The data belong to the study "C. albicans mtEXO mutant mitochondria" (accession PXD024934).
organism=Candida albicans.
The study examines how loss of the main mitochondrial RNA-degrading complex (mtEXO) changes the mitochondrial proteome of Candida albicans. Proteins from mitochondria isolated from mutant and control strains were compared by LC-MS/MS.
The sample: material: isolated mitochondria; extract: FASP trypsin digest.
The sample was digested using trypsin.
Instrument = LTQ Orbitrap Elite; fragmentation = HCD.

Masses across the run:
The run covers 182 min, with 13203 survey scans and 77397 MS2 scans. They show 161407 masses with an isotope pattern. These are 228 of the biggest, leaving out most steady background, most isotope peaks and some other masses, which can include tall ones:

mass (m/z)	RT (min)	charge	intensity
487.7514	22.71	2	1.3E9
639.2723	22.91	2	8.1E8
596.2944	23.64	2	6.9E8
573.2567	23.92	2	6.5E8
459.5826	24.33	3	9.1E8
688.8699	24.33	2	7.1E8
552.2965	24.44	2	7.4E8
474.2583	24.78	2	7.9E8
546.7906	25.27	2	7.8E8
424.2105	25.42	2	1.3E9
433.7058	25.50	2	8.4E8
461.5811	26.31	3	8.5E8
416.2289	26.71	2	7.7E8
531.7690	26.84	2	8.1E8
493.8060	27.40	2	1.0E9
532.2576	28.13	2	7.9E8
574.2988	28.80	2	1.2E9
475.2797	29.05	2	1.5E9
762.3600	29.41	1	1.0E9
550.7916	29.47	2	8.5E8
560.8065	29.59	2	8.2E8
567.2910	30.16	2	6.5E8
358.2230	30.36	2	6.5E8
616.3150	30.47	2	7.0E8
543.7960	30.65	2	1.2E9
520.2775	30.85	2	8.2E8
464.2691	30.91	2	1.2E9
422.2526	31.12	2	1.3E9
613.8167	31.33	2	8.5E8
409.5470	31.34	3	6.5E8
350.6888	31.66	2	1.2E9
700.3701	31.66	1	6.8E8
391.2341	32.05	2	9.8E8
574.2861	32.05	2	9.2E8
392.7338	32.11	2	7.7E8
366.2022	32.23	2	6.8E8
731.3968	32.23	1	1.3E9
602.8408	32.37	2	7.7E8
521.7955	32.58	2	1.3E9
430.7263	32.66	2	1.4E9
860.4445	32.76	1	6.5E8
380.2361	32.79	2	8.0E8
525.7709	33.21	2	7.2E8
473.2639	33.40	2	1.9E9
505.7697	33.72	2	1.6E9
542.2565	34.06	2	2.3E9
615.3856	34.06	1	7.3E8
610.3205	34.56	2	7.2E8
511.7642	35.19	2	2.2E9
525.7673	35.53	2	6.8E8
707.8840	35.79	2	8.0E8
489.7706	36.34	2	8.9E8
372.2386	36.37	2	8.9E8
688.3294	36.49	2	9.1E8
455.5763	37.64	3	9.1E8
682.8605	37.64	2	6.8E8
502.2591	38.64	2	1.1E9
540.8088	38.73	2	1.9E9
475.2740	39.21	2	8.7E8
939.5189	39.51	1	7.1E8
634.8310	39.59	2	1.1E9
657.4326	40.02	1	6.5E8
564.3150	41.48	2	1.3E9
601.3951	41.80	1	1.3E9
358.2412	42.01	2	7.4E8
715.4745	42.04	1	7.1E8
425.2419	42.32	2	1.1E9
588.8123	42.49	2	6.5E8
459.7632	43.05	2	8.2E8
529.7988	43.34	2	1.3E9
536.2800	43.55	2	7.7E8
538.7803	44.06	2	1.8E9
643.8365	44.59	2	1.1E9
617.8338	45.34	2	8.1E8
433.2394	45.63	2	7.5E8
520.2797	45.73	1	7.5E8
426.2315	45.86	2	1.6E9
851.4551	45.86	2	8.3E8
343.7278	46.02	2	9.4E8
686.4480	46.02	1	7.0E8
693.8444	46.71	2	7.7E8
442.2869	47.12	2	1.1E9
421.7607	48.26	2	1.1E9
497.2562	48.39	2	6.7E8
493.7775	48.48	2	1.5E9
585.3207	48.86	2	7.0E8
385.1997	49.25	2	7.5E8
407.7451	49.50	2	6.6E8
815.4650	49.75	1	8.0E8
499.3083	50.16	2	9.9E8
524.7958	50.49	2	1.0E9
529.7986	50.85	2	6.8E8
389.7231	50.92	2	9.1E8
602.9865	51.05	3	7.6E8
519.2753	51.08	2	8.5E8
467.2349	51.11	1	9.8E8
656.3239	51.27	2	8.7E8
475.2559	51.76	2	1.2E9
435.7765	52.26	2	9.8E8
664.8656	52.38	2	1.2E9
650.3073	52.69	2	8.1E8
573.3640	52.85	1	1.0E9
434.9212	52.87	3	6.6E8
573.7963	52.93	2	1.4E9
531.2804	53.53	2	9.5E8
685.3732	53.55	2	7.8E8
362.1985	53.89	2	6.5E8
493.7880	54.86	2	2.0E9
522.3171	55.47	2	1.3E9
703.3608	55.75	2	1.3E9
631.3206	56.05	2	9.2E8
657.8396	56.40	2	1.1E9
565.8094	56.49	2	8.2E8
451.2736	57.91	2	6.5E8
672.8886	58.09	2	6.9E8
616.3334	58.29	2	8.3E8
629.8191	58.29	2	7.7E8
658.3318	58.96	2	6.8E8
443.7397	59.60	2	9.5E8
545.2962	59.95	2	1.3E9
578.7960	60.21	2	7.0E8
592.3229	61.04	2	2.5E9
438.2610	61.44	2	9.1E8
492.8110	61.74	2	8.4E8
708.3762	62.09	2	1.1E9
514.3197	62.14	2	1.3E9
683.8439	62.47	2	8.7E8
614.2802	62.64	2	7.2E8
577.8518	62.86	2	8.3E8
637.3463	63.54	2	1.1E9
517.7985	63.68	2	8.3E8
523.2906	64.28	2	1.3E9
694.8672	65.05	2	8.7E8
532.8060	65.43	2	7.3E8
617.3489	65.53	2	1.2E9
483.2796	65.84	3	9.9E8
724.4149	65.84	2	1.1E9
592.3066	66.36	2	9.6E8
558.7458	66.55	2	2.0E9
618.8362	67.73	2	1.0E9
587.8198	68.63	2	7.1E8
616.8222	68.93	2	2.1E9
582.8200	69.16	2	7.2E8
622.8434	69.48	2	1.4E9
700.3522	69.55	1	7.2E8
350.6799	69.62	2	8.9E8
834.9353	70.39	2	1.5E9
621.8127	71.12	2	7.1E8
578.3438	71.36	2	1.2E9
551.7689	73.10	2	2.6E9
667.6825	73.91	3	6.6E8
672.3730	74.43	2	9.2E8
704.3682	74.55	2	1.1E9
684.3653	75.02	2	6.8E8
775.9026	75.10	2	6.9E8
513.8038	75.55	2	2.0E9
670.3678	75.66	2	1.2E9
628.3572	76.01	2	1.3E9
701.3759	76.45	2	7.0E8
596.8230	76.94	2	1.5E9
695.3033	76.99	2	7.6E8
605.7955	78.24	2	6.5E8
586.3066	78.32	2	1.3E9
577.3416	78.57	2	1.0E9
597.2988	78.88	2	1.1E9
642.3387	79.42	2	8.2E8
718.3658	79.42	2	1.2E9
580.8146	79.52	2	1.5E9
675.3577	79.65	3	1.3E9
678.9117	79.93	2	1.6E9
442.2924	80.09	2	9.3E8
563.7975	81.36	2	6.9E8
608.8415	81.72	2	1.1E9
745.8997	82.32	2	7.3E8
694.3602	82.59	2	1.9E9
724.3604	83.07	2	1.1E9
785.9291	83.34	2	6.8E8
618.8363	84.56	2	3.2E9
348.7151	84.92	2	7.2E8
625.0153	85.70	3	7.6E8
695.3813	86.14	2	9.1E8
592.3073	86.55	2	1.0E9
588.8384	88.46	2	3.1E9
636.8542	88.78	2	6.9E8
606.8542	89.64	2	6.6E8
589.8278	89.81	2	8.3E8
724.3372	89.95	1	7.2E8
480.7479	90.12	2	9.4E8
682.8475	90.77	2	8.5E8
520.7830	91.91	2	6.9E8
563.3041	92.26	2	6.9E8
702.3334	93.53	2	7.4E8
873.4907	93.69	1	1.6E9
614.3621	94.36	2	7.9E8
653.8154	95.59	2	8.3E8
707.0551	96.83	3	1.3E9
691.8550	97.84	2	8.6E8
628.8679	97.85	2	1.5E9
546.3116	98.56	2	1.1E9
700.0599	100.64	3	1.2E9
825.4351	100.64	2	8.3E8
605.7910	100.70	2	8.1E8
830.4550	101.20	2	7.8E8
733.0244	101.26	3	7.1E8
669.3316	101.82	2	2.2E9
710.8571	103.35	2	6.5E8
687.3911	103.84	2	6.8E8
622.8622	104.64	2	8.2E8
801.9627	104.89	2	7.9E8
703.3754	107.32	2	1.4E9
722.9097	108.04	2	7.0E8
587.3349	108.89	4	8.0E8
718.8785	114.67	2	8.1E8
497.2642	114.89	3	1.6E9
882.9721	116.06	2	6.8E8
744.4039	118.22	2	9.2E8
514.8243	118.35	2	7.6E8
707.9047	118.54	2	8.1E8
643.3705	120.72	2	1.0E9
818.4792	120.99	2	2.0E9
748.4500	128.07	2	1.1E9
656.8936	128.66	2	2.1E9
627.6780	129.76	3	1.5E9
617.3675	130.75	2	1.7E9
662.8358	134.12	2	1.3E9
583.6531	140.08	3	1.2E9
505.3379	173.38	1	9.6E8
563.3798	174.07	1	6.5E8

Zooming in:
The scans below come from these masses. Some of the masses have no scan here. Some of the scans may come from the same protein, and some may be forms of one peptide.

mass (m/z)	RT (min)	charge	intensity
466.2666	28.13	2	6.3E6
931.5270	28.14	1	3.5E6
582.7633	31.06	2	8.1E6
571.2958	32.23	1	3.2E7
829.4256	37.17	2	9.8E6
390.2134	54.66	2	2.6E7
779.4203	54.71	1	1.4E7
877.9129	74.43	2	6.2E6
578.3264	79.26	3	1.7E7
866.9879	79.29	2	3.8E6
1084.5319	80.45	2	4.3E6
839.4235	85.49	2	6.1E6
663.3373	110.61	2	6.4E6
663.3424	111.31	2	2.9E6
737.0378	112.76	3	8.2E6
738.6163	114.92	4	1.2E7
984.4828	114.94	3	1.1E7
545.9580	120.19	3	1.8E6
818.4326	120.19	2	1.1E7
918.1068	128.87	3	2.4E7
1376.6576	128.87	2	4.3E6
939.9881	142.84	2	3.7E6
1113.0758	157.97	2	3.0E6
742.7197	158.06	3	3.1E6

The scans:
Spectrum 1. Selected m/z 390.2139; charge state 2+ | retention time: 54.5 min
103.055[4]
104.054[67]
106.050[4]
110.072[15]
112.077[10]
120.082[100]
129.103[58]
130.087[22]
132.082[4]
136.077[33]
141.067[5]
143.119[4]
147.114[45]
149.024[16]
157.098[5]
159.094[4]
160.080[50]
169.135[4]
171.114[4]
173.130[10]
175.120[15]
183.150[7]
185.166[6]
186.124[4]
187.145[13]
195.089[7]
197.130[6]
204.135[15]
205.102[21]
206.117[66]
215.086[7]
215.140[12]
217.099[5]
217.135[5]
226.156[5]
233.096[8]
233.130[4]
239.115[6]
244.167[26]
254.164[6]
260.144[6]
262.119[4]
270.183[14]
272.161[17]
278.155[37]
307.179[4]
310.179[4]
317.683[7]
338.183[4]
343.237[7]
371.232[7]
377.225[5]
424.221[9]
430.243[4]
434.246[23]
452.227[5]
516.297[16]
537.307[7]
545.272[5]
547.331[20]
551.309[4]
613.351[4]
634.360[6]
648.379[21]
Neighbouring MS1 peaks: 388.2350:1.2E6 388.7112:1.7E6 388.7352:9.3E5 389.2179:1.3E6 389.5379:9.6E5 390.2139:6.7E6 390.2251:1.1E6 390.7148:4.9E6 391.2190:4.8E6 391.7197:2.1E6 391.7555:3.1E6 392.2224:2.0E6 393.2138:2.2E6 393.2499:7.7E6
Proposed sequence: MTLGVMK [0.99]
Source protein: V-type proton ATPase subunit D (VMA8, P87220)
Identified fragments:
Imm-M: 104.054
y(1)-H2O: 129.103
y(1)-NH3: 130.087
y(1): 147.114
a(2): 205.102
b(2)-H2O: 215.086
b(2): 233.096
y(2)-H2O: 260.144
LGV internal: 270.183
TLG internal: 272.161
y(2): 278.155
TLGV internal: 371.232
y(3): 377.225
y(4): 434.246
y(5): 547.331
y(6): 648.379

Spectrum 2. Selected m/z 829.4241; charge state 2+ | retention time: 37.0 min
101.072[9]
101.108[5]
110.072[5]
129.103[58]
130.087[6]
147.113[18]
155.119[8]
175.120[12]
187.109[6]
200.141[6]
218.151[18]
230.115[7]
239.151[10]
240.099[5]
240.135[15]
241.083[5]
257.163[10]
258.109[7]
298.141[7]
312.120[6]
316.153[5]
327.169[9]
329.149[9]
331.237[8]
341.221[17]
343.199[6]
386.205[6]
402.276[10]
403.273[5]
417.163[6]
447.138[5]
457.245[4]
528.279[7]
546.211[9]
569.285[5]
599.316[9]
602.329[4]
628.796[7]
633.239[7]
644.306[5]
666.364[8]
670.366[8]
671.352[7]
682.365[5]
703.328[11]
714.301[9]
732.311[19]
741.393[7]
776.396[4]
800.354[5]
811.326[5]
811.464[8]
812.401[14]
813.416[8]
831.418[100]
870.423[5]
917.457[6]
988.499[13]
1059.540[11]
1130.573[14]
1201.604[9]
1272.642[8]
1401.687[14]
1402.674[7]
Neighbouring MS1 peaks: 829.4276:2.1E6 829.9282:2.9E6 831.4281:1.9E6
Proposed sequence: KQEAAAAAEQEEALAK [0.99]
Source protein: V-type proton ATPase subunit D (VMA8, P87220)
Identified fragments:
Imm-Q: 101.072
a(1): 101.108
y(1)-H2O: 129.103
y(1)-NH3: 130.087
y(1): 147.113
y(2)-H2O: 200.141
y(2): 218.151
b(2)-H2O: 239.151
b(2)-NH3: 240.135
b(2): 257.163
QEA internal: 329.149
y(3): 331.237
b(3): 386.205
y(4): 402.276
b(4): 457.245
b(5): 528.279
b(6): 599.316
b(12)++: 628.796
b(8): 741.393
b(9): 870.423
y(8): 917.457
y(9): 988.499
y(10): 1059.540
y(11): 1130.573
y(12): 1201.604
y(13): 1272.642
y(14): 1401.687

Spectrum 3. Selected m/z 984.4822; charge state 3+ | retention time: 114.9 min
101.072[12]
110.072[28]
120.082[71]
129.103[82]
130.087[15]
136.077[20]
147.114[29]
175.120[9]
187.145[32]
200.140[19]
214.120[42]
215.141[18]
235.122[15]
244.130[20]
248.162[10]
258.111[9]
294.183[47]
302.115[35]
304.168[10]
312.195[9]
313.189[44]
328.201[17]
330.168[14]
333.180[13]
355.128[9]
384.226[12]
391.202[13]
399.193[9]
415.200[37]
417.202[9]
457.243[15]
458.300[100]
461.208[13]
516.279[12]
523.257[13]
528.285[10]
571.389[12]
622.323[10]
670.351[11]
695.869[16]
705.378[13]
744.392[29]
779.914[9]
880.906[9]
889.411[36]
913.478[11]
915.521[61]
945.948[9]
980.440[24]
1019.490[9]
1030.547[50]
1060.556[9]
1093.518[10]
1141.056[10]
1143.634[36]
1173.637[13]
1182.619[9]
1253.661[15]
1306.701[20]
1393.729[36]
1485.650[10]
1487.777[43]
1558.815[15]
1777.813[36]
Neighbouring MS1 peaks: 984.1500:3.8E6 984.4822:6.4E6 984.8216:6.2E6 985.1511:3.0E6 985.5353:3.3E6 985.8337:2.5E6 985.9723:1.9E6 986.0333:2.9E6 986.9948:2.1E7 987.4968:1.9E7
Proposed sequence: AKQENVSGVFLPTFDSHINEDVNDFK selected as M+1 [0.99]
Source protein: V-type proton ATPase subunit D (VMA8, P87220)
Identified fragments:
Imm-Q: 101.072
Imm-H: 110.072
Imm-F: 120.082
y(1)-H2O: 129.103
y(1)-NH3: 130.087
y(1): 147.114
b(2): 200.140
VSG internal: 244.130
y(2): 294.183
GVF internal: 304.168
LPT internal: 312.195
b(3): 328.201
y(3)-H2O: 391.202
b(8)-NH3++: 399.193
b(4): 457.243
PTFD internal: 461.208
y(4): 523.257
y(5): 622.323
b(6): 670.351
y(15)-NH3++: 880.906
y(15)++: 889.411
b(9): 913.478
y(16)++: 945.948
y(8): 980.440
y(17)++: 1019.490
b(10): 1060.556
y(9): 1093.518
y(20)++: 1141.056
b(11): 1173.637
b(12)-NH3: 1253.661
y(15): 1777.813

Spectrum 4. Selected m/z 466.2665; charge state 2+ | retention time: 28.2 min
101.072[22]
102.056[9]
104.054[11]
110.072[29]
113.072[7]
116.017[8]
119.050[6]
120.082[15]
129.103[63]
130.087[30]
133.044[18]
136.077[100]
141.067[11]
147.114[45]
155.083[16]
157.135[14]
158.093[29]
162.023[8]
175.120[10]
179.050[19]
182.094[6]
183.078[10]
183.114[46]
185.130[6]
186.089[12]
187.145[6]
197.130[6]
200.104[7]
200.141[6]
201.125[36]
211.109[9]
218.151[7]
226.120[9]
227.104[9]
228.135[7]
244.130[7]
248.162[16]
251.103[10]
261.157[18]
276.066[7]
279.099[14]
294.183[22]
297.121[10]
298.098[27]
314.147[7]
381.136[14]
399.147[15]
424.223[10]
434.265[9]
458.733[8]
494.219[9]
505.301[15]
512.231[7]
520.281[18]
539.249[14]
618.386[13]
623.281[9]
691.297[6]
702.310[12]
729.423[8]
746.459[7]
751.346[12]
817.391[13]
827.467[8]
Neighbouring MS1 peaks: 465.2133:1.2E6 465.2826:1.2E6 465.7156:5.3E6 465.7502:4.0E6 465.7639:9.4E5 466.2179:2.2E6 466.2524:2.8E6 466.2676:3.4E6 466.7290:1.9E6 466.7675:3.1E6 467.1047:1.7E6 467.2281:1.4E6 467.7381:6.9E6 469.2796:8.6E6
Proposed sequence: NAQLASVTK [0.99]
Source protein: Proteasome subunit alpha type (PUP2, Q59PZ1)
Identified fragments:
Imm-Q: 101.072
y(1)-H2O: 129.103
y(1)-NH3: 130.087
y(1): 147.114
a(2): 158.093
b(2): 186.089
y(2): 248.162
b(3)-NH3: 297.121
b(3): 314.147
y(4): 434.265
y(5): 505.301
y(6): 618.386
y(7)-NH3: 729.423

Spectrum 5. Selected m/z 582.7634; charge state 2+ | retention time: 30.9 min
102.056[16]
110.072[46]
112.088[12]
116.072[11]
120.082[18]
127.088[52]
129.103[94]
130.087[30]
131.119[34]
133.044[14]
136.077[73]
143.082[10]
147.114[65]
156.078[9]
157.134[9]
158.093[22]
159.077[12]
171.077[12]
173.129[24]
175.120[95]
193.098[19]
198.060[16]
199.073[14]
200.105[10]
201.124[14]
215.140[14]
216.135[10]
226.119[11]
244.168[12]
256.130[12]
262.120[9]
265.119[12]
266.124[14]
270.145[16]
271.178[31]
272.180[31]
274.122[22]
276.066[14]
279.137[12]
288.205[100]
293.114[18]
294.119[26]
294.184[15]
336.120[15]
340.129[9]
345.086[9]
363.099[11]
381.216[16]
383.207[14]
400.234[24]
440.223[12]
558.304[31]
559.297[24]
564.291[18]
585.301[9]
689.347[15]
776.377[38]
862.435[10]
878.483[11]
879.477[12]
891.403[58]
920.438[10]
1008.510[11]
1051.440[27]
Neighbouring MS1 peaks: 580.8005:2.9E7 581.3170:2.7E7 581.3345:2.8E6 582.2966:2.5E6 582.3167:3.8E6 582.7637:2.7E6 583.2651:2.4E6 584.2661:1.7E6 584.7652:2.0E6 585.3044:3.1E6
Proposed sequence: IC[Carbamidomethyl]DSMGTPQR [0.99]
Source protein: DNA-directed RNA polymerases I, II, and III subunit RPABC1 (CAALFM_C112820CA, A0A1D8PFJ8)
Identified fragments:
Imm-R-NH3: 112.088
Imm-C(cam): 133.044
y(1)-NH3: 158.093
y(1): 175.120
GTP internal: 256.130
b(2): 274.122
C[Carbamidomethyl]DS-H2O internal: 345.086
C[Carbamidomethyl]DS internal: 363.099
y(3)-NH3: 383.207
y(3): 400.234
y(5): 558.304
y(6): 689.347
y(7): 776.377
y(8): 891.403
y(9): 1051.440

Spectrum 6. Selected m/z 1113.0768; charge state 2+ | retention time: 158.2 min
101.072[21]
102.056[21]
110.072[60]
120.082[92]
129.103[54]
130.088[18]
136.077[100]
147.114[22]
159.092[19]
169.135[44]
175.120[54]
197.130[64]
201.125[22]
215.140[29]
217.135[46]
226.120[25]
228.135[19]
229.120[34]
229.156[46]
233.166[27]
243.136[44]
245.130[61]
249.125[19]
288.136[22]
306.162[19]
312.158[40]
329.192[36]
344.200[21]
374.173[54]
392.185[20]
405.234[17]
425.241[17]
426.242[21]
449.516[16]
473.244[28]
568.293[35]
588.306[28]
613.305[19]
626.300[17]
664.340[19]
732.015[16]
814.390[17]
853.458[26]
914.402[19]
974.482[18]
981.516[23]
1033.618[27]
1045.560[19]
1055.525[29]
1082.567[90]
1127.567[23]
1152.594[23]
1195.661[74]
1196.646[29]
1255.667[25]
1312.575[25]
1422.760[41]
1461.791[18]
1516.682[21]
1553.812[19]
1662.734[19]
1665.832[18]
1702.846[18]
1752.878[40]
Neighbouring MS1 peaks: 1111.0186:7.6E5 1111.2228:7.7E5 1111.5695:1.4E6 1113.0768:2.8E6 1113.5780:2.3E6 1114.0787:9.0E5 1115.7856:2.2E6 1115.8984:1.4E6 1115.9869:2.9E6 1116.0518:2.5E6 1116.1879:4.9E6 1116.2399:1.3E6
Proposed sequence: VPFESNENLITQTALYVMR [0.99]
Source protein: Homoserine kinase (THR1, Q92209)
Identified fragments:
Imm-Q: 101.072
Imm-E: 102.056
Imm-F: 120.082
Imm-Y: 136.077
a(2): 169.135
y(1): 175.120
b(2): 197.130
y(2): 306.162
b(3): 344.200
PFE internal: 374.173
y(3): 405.234
b(4): 473.244
y(4): 568.293
y(5)-NH3: 664.340
y(7): 853.458
y(8): 981.516
y(9): 1082.567
y(10): 1195.661
y(12): 1422.760
y(14): 1665.832
y(15): 1752.878

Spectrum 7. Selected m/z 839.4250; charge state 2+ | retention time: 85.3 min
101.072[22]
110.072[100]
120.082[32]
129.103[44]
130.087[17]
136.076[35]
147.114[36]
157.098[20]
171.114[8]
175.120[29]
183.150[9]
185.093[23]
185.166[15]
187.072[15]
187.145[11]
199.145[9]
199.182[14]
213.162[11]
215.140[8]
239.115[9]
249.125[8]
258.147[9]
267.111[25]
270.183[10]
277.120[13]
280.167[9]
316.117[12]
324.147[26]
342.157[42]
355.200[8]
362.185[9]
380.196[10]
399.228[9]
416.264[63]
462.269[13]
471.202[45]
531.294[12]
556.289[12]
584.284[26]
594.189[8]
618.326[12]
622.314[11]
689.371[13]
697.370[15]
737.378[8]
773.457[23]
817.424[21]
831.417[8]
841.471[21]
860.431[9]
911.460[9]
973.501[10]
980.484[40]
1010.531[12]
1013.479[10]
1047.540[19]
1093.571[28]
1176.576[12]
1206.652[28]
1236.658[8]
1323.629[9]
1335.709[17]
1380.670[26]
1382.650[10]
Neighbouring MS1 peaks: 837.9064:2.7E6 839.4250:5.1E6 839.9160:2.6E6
Proposed sequence: SPIGFENC[Carbamidomethyl]PTISVTR [0.99]
Source protein: Structural maintenance of chromosomes protein (SMC2, A0A1D8PI59)
Identified fragments:
Imm-F: 120.082
a(2): 157.098
y(1): 175.120
b(2): 185.093
a(3): 270.183
b(3)-H2O: 280.167
b(4): 355.200
y(4): 462.269
y(7): 773.457
y(9): 1047.540
y(10): 1176.576
y(12): 1380.670

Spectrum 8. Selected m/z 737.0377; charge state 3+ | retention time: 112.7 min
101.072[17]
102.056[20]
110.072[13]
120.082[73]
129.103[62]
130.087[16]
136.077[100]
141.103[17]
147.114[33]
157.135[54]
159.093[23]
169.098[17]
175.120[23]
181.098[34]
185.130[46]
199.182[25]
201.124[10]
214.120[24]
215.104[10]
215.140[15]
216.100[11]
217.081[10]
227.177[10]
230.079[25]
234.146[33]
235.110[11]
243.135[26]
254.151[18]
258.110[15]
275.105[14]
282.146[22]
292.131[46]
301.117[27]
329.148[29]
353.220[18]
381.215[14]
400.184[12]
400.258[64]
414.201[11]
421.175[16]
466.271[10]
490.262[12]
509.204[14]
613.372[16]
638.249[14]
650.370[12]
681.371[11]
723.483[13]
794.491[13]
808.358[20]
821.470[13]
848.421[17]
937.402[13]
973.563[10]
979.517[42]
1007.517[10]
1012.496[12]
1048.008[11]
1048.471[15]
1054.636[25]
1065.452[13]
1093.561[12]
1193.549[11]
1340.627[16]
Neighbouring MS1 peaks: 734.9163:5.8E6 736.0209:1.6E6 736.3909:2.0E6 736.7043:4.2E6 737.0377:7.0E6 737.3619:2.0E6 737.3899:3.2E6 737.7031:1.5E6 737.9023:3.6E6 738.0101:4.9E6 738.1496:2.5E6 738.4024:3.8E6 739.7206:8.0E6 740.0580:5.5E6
Proposed sequence: IANDVIEIFKQEGIEC[Carbamidomethyl]DSK selected as M+1 [0.99]
Source protein: Homoserine kinase (THR1, Q92209)
Identified fragments:
Imm-Q: 101.072
Imm-E: 102.056
Imm-F: 120.082
y(1)-H2O: 129.103
y(1)-NH3: 130.087
y(1): 147.114
a(2): 157.135
b(2): 185.130
y(2): 234.146
b(3)-NH3: 282.146
AND internal: 301.117
NDV internal: 329.148
ANDV internal: 400.184
b(4): 414.201
y(4): 509.204
y(5): 638.249
y(7): 808.358
y(14)++: 848.421
y(8): 937.402
y(17)++: 1012.496
y(18)++: 1048.008
y(9): 1065.452
y(10): 1193.549
y(11): 1340.627

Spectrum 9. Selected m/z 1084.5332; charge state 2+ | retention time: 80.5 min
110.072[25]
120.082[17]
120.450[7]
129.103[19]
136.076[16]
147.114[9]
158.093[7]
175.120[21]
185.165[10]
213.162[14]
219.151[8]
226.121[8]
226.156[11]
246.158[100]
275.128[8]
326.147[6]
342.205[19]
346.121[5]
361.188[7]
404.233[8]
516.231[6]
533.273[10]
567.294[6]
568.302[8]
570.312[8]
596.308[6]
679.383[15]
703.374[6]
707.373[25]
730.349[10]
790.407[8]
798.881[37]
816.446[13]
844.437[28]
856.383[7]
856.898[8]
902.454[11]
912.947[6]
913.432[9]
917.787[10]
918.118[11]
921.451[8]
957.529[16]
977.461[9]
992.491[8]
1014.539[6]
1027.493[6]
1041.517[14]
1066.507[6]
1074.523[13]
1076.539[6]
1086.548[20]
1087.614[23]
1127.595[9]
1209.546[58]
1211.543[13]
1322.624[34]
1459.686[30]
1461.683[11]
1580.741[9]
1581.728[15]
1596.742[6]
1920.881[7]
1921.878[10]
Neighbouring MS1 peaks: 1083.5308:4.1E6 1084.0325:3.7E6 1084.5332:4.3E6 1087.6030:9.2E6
Proposed sequence: IVEIDHHIGC[Carbamidomethyl]AMSGLTADAR selected as M+2 [0.99]
Source protein: Proteasome subunit alpha type (PUP2, Q59PZ1)
Identified fragments:
Imm-H: 110.072
y(1)-NH3: 158.093
y(1): 175.120
a(2): 185.165
b(2): 213.162
y(2): 246.158
HH internal: 275.128
b(3): 342.205
y(3): 361.188
y(5): 533.273
b(5): 570.312
a(6): 679.383
y(7): 703.374
b(6): 707.373
y(14)++: 730.349
y(8): 790.407
y(15)++: 798.881
a(7): 816.446
b(7): 844.437
y(16)++: 856.383
y(17)++: 912.947
y(9): 921.451
b(8): 957.529
y(18)++: 977.461
y(10): 992.491
b(9): 1014.539
p-H2O++: 1074.523
y(12): 1209.546
y(13): 1322.624
y(14): 1459.686
y(15): 1596.742
b(18): 1920.881
b(18) isotope: 1921.878

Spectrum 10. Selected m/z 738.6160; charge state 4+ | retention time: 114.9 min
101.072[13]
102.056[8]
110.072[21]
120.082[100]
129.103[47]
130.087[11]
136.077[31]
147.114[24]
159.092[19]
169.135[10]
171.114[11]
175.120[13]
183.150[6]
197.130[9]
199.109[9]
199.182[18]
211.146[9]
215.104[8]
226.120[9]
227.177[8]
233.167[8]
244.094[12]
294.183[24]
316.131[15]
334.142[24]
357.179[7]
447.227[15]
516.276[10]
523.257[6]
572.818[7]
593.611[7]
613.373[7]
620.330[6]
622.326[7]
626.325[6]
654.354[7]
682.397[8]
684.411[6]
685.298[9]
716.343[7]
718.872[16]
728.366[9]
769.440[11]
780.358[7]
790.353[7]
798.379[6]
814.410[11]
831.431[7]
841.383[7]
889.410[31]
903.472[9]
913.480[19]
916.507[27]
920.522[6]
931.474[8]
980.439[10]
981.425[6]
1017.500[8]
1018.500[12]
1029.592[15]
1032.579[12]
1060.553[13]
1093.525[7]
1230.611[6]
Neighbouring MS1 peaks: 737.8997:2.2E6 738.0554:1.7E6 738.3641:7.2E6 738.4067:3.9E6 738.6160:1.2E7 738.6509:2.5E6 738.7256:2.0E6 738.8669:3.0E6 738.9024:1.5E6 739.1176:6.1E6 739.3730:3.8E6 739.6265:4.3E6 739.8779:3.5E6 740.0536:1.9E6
Proposed sequence: AKQENVSGVFLPTFDSHINEDVNDFK selected as M+1 [0.90]
Source protein: V-type proton ATPase subunit D (VMA8, P87220)
Identified fragments:
Imm-Q: 101.072
Imm-E: 102.056
Imm-H: 110.072
Imm-F: 120.082
y(1)-H2O: 129.103
y(1)-NH3: 130.087
y(1): 147.114
y(2): 294.183
INE internal: 357.179
y(4): 523.257
y(5): 622.326
PTFDSH internal: 685.298
y(13)++: 790.353
b(8): 814.410
y(15)++: 889.410
b(9): 913.480
y(8): 980.439
b(10): 1060.553
y(9): 1093.525

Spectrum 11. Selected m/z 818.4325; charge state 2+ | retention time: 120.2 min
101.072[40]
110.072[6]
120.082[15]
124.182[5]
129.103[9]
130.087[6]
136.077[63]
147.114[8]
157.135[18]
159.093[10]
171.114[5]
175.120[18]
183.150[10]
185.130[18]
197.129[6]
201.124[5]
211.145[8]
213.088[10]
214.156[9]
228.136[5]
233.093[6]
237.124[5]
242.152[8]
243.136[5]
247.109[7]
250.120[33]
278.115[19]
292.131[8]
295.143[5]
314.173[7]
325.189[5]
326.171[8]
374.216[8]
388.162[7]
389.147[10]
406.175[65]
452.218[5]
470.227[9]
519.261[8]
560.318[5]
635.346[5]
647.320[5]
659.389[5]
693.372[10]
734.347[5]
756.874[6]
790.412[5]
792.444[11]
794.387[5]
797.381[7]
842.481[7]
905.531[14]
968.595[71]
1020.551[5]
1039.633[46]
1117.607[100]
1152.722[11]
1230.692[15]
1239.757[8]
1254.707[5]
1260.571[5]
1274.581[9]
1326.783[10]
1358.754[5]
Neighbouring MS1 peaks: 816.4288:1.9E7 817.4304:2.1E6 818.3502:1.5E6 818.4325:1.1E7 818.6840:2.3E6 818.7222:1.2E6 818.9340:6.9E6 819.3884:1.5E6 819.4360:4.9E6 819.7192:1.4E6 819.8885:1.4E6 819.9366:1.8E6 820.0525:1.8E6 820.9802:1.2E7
Proposed sequence: NYQLPDIVYNLQR [0.99]
Source protein: Homoserine kinase (THR1, Q92209)
Identified fragments:
Imm-Q: 101.072
Imm-Y: 136.077
y(1): 175.120
LP-CO internal: 183.150
LP internal: 211.145
PD internal: 213.088
QL-CO internal: 214.156
NL internal: 228.136
QL internal: 242.152
a(2): 250.120
b(2): 278.115
YQ internal: 292.131
LPD internal: 326.171
b(3)-H2O: 388.162
b(3)-NH3: 389.147
b(3): 406.175
b(4): 519.261
y(5): 693.372
y(6): 792.444
y(7): 905.531
y(8): 1020.551
y(9): 1117.607
y(10): 1230.692
y(11): 1358.754

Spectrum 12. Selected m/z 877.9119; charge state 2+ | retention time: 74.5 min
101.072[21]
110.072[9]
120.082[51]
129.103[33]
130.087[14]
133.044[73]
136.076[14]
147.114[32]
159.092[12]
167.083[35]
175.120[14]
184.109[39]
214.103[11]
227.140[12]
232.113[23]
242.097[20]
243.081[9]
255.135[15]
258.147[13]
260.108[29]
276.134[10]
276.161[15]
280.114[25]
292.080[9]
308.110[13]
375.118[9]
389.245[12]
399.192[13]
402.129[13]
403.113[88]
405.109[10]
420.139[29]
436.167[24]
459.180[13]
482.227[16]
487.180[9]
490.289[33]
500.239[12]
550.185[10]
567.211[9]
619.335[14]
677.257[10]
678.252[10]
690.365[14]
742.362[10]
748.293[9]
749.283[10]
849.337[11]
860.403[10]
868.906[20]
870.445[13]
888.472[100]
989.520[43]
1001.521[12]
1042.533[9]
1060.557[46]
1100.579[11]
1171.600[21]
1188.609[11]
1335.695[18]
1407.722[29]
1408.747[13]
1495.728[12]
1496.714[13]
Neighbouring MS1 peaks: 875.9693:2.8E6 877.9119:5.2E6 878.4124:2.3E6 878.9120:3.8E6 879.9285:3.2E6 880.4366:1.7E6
Proposed sequence: QMC[Carbamidomethyl]FQATPTAETLEK [0.99]
Source protein: DNA-directed RNA polymerases I, II, and III subunit RPABC1 (CAALFM_C112820CA, A0A1D8PFJ8)
Identified fragments:
a(1): 101.072
Imm-F: 120.082
y(1)-H2O: 129.103
y(1)-NH3: 130.087
Imm-C(cam): 133.044
y(1): 147.114
a(2): 232.113
b(2)-H2O: 242.097
b(2)-NH3: 243.081
y(2)-H2O: 258.147
b(2): 260.108
FQ internal: 276.134
y(2): 276.161
C[Carbamidomethyl]F-CO internal: 280.114
MC[Carbamidomethyl] internal: 292.080
C[Carbamidomethyl]F internal: 308.110
y(3): 389.245
PTAE internal: 399.192
b(3)-H2O: 402.129
b(3)-NH3: 403.113
b(3): 420.139
C[Carbamidomethyl]FQ internal: 436.167
y(4): 490.289
PTAET internal: 500.239
b(4)-NH3: 550.185
b(4): 567.211
y(5): 619.335
b(5)-H2O: 677.257
b(5)-NH3: 678.252
y(6): 690.365
b(6)-H2O: 748.293
b(6)-NH3: 749.283
b(7)-H2O: 849.337
p-H2O++: 868.906
y(8): 888.472
y(9): 989.520
y(10)-H2O: 1042.533
y(10): 1060.557
y(11)-NH3: 1171.600
y(11): 1188.609
y(12): 1335.695
y(13): 1495.728

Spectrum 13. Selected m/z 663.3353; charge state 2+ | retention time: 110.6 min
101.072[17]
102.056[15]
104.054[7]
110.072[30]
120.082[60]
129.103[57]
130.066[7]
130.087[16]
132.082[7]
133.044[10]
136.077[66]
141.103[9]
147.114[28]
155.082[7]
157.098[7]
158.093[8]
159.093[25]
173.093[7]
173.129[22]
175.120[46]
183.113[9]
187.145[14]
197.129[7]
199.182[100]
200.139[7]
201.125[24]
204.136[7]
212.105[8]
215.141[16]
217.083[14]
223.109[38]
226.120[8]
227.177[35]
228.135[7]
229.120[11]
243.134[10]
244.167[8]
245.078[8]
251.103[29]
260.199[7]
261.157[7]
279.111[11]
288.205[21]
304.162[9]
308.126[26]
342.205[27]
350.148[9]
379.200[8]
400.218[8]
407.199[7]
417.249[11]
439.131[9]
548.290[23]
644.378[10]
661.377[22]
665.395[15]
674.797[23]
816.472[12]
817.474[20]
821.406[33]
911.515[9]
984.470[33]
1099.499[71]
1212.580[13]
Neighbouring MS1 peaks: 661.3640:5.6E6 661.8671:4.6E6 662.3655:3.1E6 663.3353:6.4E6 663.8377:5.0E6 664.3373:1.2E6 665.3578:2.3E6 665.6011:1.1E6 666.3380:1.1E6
Proposed sequence: LLDYC[Carbamidomethyl]LMIER [0.99]
Source protein: Homoserine kinase (THR1, Q92209)
Identified fragments:
Imm-E: 102.056
Imm-M: 104.054
Imm-C(cam): 133.044
Imm-Y: 136.077
y(1)-NH3: 158.093
y(1): 175.120
a(2): 199.182
LD-CO internal: 201.125
IE-CO internal: 215.141
b(2): 227.177
LD internal: 229.120
IE internal: 243.134
y(2): 304.162
b(3): 342.205
y(3)-NH3: 400.218
y(3): 417.249
DYC[Carbamidomethyl] internal: 439.131
y(4): 548.290
y(5): 661.377
y(6): 821.406
y(7): 984.470
y(8): 1099.499
y(9): 1212.580

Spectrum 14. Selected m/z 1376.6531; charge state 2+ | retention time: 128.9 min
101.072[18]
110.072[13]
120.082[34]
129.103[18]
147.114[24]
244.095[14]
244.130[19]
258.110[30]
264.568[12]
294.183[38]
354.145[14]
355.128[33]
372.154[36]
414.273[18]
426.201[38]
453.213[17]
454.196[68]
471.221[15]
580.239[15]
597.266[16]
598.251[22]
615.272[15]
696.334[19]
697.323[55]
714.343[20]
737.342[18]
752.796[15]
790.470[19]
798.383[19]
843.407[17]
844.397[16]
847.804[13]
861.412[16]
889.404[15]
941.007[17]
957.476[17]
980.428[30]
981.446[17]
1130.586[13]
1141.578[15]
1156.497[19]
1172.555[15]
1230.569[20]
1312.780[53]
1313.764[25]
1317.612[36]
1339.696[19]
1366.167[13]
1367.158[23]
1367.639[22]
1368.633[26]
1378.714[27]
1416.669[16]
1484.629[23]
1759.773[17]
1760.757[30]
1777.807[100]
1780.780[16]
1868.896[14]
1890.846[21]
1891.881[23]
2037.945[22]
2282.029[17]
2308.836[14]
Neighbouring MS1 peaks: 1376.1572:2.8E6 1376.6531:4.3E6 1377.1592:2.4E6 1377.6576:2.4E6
Proposed sequence: QENVSGVFLPTFDSHINEDVNDFK selected as M+1 [0.99]
Source protein: V-type proton ATPase subunit D (VMA8, P87220)
Identified fragments:
a(1): 101.072
Imm-H: 110.072
Imm-F: 120.082
y(1)-H2O: 129.103
y(1): 147.114
EN internal: 244.095
VSG internal: 244.130
b(2): 258.110
y(2): 294.183
b(3)-H2O: 354.145
b(3)-NH3: 355.128
b(3): 372.154
b(4)-H2O: 453.213
b(4)-NH3: 454.196
b(4): 471.221
b(6)-H2O: 597.266
b(6)-NH3: 598.251
b(6): 615.272
b(7)-H2O: 696.334
b(7)-NH3: 697.323
b(7): 714.343
y(6): 737.342
b(8)-H2O: 843.407
b(8)-NH3: 844.397
b(8): 861.412
y(15)++: 889.404
b(9)-NH3: 957.476
y(8): 980.428
y(10): 1230.569
y(11): 1317.612
p-H2O++: 1367.158
p-NH3++: 1367.639
b(13)-H2O: 1416.669
y(15)-H2O: 1759.773
y(15)-NH3: 1760.757
y(15): 1777.807
b(17)-NH3: 1868.896
y(17): 2037.945

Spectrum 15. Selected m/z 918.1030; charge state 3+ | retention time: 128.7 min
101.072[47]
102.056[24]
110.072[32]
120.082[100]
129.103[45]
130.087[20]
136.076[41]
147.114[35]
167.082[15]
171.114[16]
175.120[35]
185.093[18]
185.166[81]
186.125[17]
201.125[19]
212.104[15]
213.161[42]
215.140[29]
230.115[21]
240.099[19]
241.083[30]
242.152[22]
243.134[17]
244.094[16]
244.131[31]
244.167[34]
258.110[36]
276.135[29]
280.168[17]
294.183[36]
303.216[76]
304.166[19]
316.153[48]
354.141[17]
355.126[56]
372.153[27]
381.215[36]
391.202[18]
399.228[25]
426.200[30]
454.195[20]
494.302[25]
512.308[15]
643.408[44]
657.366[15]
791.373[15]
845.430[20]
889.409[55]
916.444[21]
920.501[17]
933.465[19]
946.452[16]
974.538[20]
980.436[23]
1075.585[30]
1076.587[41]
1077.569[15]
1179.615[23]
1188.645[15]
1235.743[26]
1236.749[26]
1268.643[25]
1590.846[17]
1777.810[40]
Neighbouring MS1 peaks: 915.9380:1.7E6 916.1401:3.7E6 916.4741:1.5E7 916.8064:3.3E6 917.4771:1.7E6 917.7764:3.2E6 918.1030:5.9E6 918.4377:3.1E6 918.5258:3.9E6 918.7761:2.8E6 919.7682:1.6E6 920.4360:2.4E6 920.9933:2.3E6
Proposed sequence: QENVSGVFLPTFDSHINEDVNDFK selected as M+1 [0.90]
Source protein: V-type proton ATPase subunit D (VMA8, P87220)
Identified fragments:
a(1): 101.072
Imm-E: 102.056
Imm-H: 110.072
Imm-F: 120.082
y(1)-H2O: 129.103
y(1)-NH3: 130.087
y(1): 147.114
a(2): 230.115
b(2)-H2O: 240.099
b(2)-NH3: 241.083
VSG internal: 244.131
b(2): 258.110
y(2): 294.183
GVF internal: 304.166
b(3)-H2O: 354.141
b(3)-NH3: 355.126
b(3): 372.153
y(3)-H2O: 391.202
b(4)-NH3: 454.195
y(15)++: 889.409
y(8): 980.436
y(15): 1777.810

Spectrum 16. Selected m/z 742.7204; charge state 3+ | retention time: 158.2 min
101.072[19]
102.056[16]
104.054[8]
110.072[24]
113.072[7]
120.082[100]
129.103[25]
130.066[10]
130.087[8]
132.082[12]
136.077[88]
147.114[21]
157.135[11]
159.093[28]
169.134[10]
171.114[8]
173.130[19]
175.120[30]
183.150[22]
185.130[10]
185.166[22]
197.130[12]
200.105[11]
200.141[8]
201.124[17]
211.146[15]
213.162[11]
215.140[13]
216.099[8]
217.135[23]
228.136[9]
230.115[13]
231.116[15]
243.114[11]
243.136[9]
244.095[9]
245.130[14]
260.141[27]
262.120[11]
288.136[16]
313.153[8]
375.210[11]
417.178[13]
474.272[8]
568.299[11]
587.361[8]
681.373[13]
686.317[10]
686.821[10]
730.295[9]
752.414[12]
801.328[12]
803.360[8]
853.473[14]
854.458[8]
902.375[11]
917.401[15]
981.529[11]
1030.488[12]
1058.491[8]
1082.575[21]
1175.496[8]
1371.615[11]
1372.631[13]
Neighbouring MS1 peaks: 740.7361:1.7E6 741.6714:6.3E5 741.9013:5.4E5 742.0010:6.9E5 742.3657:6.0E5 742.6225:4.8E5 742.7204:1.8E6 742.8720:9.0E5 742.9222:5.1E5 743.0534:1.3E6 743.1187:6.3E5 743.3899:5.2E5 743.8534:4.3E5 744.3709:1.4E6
Proposed sequence: VPFESNENLITQTALYVMR selected as M+1 [0.99]
Source protein: Homoserine kinase (THR1, Q92209)
Identified fragments:
Imm-Q: 101.072
Imm-E: 102.056
Imm-M: 104.054
Imm-F: 120.082
Imm-Y: 136.077
a(2): 169.134
y(1): 175.120
b(2): 197.130
y(4): 568.299
y(5): 681.373
y(6): 752.414
b(7): 803.360
y(7): 853.473
b(8): 917.401
y(8): 981.529
b(9): 1030.488
y(9): 1082.575

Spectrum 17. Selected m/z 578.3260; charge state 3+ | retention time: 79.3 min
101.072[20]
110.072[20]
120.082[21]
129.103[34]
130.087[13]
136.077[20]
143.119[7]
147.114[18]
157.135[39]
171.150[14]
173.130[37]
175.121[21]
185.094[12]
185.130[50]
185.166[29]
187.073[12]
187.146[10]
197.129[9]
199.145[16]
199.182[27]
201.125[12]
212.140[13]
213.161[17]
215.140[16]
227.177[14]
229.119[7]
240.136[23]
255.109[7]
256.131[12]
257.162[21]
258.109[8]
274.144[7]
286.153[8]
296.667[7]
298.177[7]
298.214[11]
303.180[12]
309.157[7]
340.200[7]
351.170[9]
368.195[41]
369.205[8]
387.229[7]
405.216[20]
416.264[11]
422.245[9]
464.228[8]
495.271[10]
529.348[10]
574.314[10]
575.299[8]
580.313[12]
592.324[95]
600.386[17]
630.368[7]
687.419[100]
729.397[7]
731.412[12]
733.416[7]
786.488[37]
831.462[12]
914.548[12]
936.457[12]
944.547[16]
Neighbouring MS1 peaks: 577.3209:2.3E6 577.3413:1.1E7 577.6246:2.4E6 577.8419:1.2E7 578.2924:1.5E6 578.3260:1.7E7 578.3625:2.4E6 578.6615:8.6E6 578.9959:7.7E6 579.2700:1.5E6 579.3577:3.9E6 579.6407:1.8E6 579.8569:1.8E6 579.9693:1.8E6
Proposed sequence: IAILTTALTQDPPNHK [0.90]
Source protein: Homoserine kinase (THR1, Q92209)
Identified fragments:
Imm-Q: 101.072
Imm-H: 110.072
y(1)-H2O: 129.103
y(1)-NH3: 130.087
y(1): 147.114
a(2): 157.135
b(2): 185.130
TTA-H2O internal: 256.131
TTA internal: 274.144
y(5)++: 296.667
b(3): 298.214
PPN internal: 309.157
LTTA internal: 387.229
y(4): 495.271
y(5)-NH3: 575.299
y(5): 592.324
y(8): 936.457

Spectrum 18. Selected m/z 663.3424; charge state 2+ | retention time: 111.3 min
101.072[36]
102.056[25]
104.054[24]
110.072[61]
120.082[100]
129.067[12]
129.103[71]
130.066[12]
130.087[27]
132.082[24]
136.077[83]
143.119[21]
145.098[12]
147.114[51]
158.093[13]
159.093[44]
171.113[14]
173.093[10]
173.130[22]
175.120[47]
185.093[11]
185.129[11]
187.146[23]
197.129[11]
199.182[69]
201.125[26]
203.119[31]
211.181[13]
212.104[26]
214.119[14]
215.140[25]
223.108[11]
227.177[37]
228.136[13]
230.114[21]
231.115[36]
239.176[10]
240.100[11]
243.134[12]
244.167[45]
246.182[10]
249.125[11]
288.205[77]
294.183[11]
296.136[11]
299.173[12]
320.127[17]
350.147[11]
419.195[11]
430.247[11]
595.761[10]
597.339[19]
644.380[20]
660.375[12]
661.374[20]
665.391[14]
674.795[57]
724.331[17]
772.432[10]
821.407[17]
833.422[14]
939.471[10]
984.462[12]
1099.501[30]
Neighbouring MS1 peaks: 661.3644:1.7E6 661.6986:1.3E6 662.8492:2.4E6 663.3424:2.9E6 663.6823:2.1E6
Same precursor as scan 13. Recurring here: scan 13's b(2), y(1), y(5), y(6), y(7) and y(8).
Proposed sequence: LLDYC[Carbamidomethyl]LMIER [0.90]
Source protein: Homoserine kinase (THR1, Q92209)
Identified fragments:
Imm-E: 102.056
Imm-M: 104.054
Imm-Y: 136.077
y(1)-NH3: 158.093
y(1): 175.120
a(2): 199.182
b(2): 227.177
y(5): 661.374
y(6): 821.407
y(7): 984.462
y(8): 1099.501

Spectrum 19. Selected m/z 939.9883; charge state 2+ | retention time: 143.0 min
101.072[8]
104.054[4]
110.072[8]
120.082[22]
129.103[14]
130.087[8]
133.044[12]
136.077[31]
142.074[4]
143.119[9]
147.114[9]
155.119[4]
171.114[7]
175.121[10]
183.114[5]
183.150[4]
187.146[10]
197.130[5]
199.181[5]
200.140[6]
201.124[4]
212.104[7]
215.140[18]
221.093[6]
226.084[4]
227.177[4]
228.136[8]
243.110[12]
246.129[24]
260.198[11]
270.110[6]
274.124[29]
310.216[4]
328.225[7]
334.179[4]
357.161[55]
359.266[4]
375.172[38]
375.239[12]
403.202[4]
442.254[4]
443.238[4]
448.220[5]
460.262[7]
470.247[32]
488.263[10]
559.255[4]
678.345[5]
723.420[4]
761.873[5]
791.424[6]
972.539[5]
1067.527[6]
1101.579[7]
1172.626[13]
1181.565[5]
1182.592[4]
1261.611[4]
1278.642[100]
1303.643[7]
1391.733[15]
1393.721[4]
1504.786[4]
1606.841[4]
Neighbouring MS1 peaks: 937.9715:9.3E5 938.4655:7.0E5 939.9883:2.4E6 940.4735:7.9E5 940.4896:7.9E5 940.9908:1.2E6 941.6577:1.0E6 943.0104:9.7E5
Proposed sequence: C[Carbamidomethyl]LTIIPNFELSTDLSR [0.99]
Source protein: Homoserine kinase (THR1, Q92209)
Identified fragments:
Imm-F: 120.082
a(1): 133.044
y(1): 175.121
LS-H2O internal: 183.114
LT-CO internal: 187.146
LT-H2O internal: 197.130
II-CO internal: 199.181
LS internal: 201.124
PN internal: 212.104
LT internal: 215.140
II internal: 227.177
a(2): 246.129
b(2): 274.124
LTI-H2O internal: 310.216
LTI internal: 328.225
b(3)-H2O: 357.161
b(3): 375.172
y(3): 375.239
a(4): 460.262
b(4)-H2O: 470.247
b(4): 488.263
y(6): 678.345
y(7): 791.424
y(9): 1067.527
y(10): 1181.565
y(11)-NH3: 1261.611
y(11): 1278.642
y(12): 1391.733
y(13): 1504.786

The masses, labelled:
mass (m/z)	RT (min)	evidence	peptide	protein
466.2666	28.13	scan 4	NAQLASVTK	PUP2
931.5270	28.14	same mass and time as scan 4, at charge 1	NAQLASVTK	PUP2
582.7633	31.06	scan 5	IC[Carbamidomethyl]DSMGTPQR	DNA-directed RNA polymerases I, II, and III subunit RPABC1 (A0A1D8PFJ8)
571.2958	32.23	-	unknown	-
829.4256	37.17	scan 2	KQEAAAAAEQEEALAK	VMA8
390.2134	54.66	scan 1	MTLGVMK	VMA8
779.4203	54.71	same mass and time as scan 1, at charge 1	MTLGVMK	VMA8
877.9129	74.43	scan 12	QMC[Carbamidomethyl]FQATPTAETLEK	DNA-directed RNA polymerases I, II, and III subunit RPABC1 (A0A1D8PFJ8)
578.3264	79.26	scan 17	IAILTTALTQDPPNHK	THR1
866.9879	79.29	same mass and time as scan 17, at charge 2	IAILTTALTQDPPNHK	THR1
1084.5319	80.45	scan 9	IVEIDHHIGC[Carbamidomethyl]AMSGLTADAR selected as M+2	PUP2
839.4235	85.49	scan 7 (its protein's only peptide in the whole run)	SPIGFENC[Carbamidomethyl]PTISVTR	SMC2 (rests on one peptide)
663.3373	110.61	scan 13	LLDYC[Carbamidomethyl]LMIER	THR1
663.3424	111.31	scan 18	LLDYC[Carbamidomethyl]LMIER	THR1
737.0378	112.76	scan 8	IANDVIEIFKQEGIEC[Carbamidomethyl]DSK selected as M+1	THR1
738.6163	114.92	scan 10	AKQENVSGVFLPTFDSHINEDVNDFK selected as M+1	VMA8
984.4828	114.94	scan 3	AKQENVSGVFLPTFDSHINEDVNDFK selected as M+1	VMA8
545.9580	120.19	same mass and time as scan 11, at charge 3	NYQLPDIVYNLQR	THR1
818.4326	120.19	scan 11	NYQLPDIVYNLQR	THR1
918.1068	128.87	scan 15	QENVSGVFLPTFDSHINEDVNDFK selected as M+1	VMA8
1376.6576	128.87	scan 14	QENVSGVFLPTFDSHINEDVNDFK selected as M+1	VMA8
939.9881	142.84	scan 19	C[Carbamidomethyl]LTIIPNFELSTDLSR	THR1
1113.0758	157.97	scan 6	VPFESNENLITQTALYVMR	THR1
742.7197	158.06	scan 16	VPFESNENLITQTALYVMR selected as M+1	THR1

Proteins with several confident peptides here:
- Scans 1, 2, 3, 10, 14 and 15: 4 peptides of V-type proton ATPase subunit D (VMA8, P87220). These scans cover residues 15-21, 98-123 and 212-227 of its 267 residues.
- Scans 4 and 9: 2 peptides of Proteasome subunit alpha type (PUP2, Q59PZ1). These scans cover residues 67-86 and 216-224 of its 255 residues.
- Scans 5 and 12: 2 peptides of DNA-directed RNA polymerases I, II, and III subunit RPABC1 (CAALFM_C112820CA, A0A1D8PFJ8). These scans cover residues 45-54 and 56-70 of its 214 residues.
- Scans 6, 8, 11, 13, 16, 17, 18 and 19: 6 peptides of Homoserine kinase (THR1, Q92209). These scans cover residues 61-79, 131-140, 215-230, 236-264 and 324-342 of its 357 residues.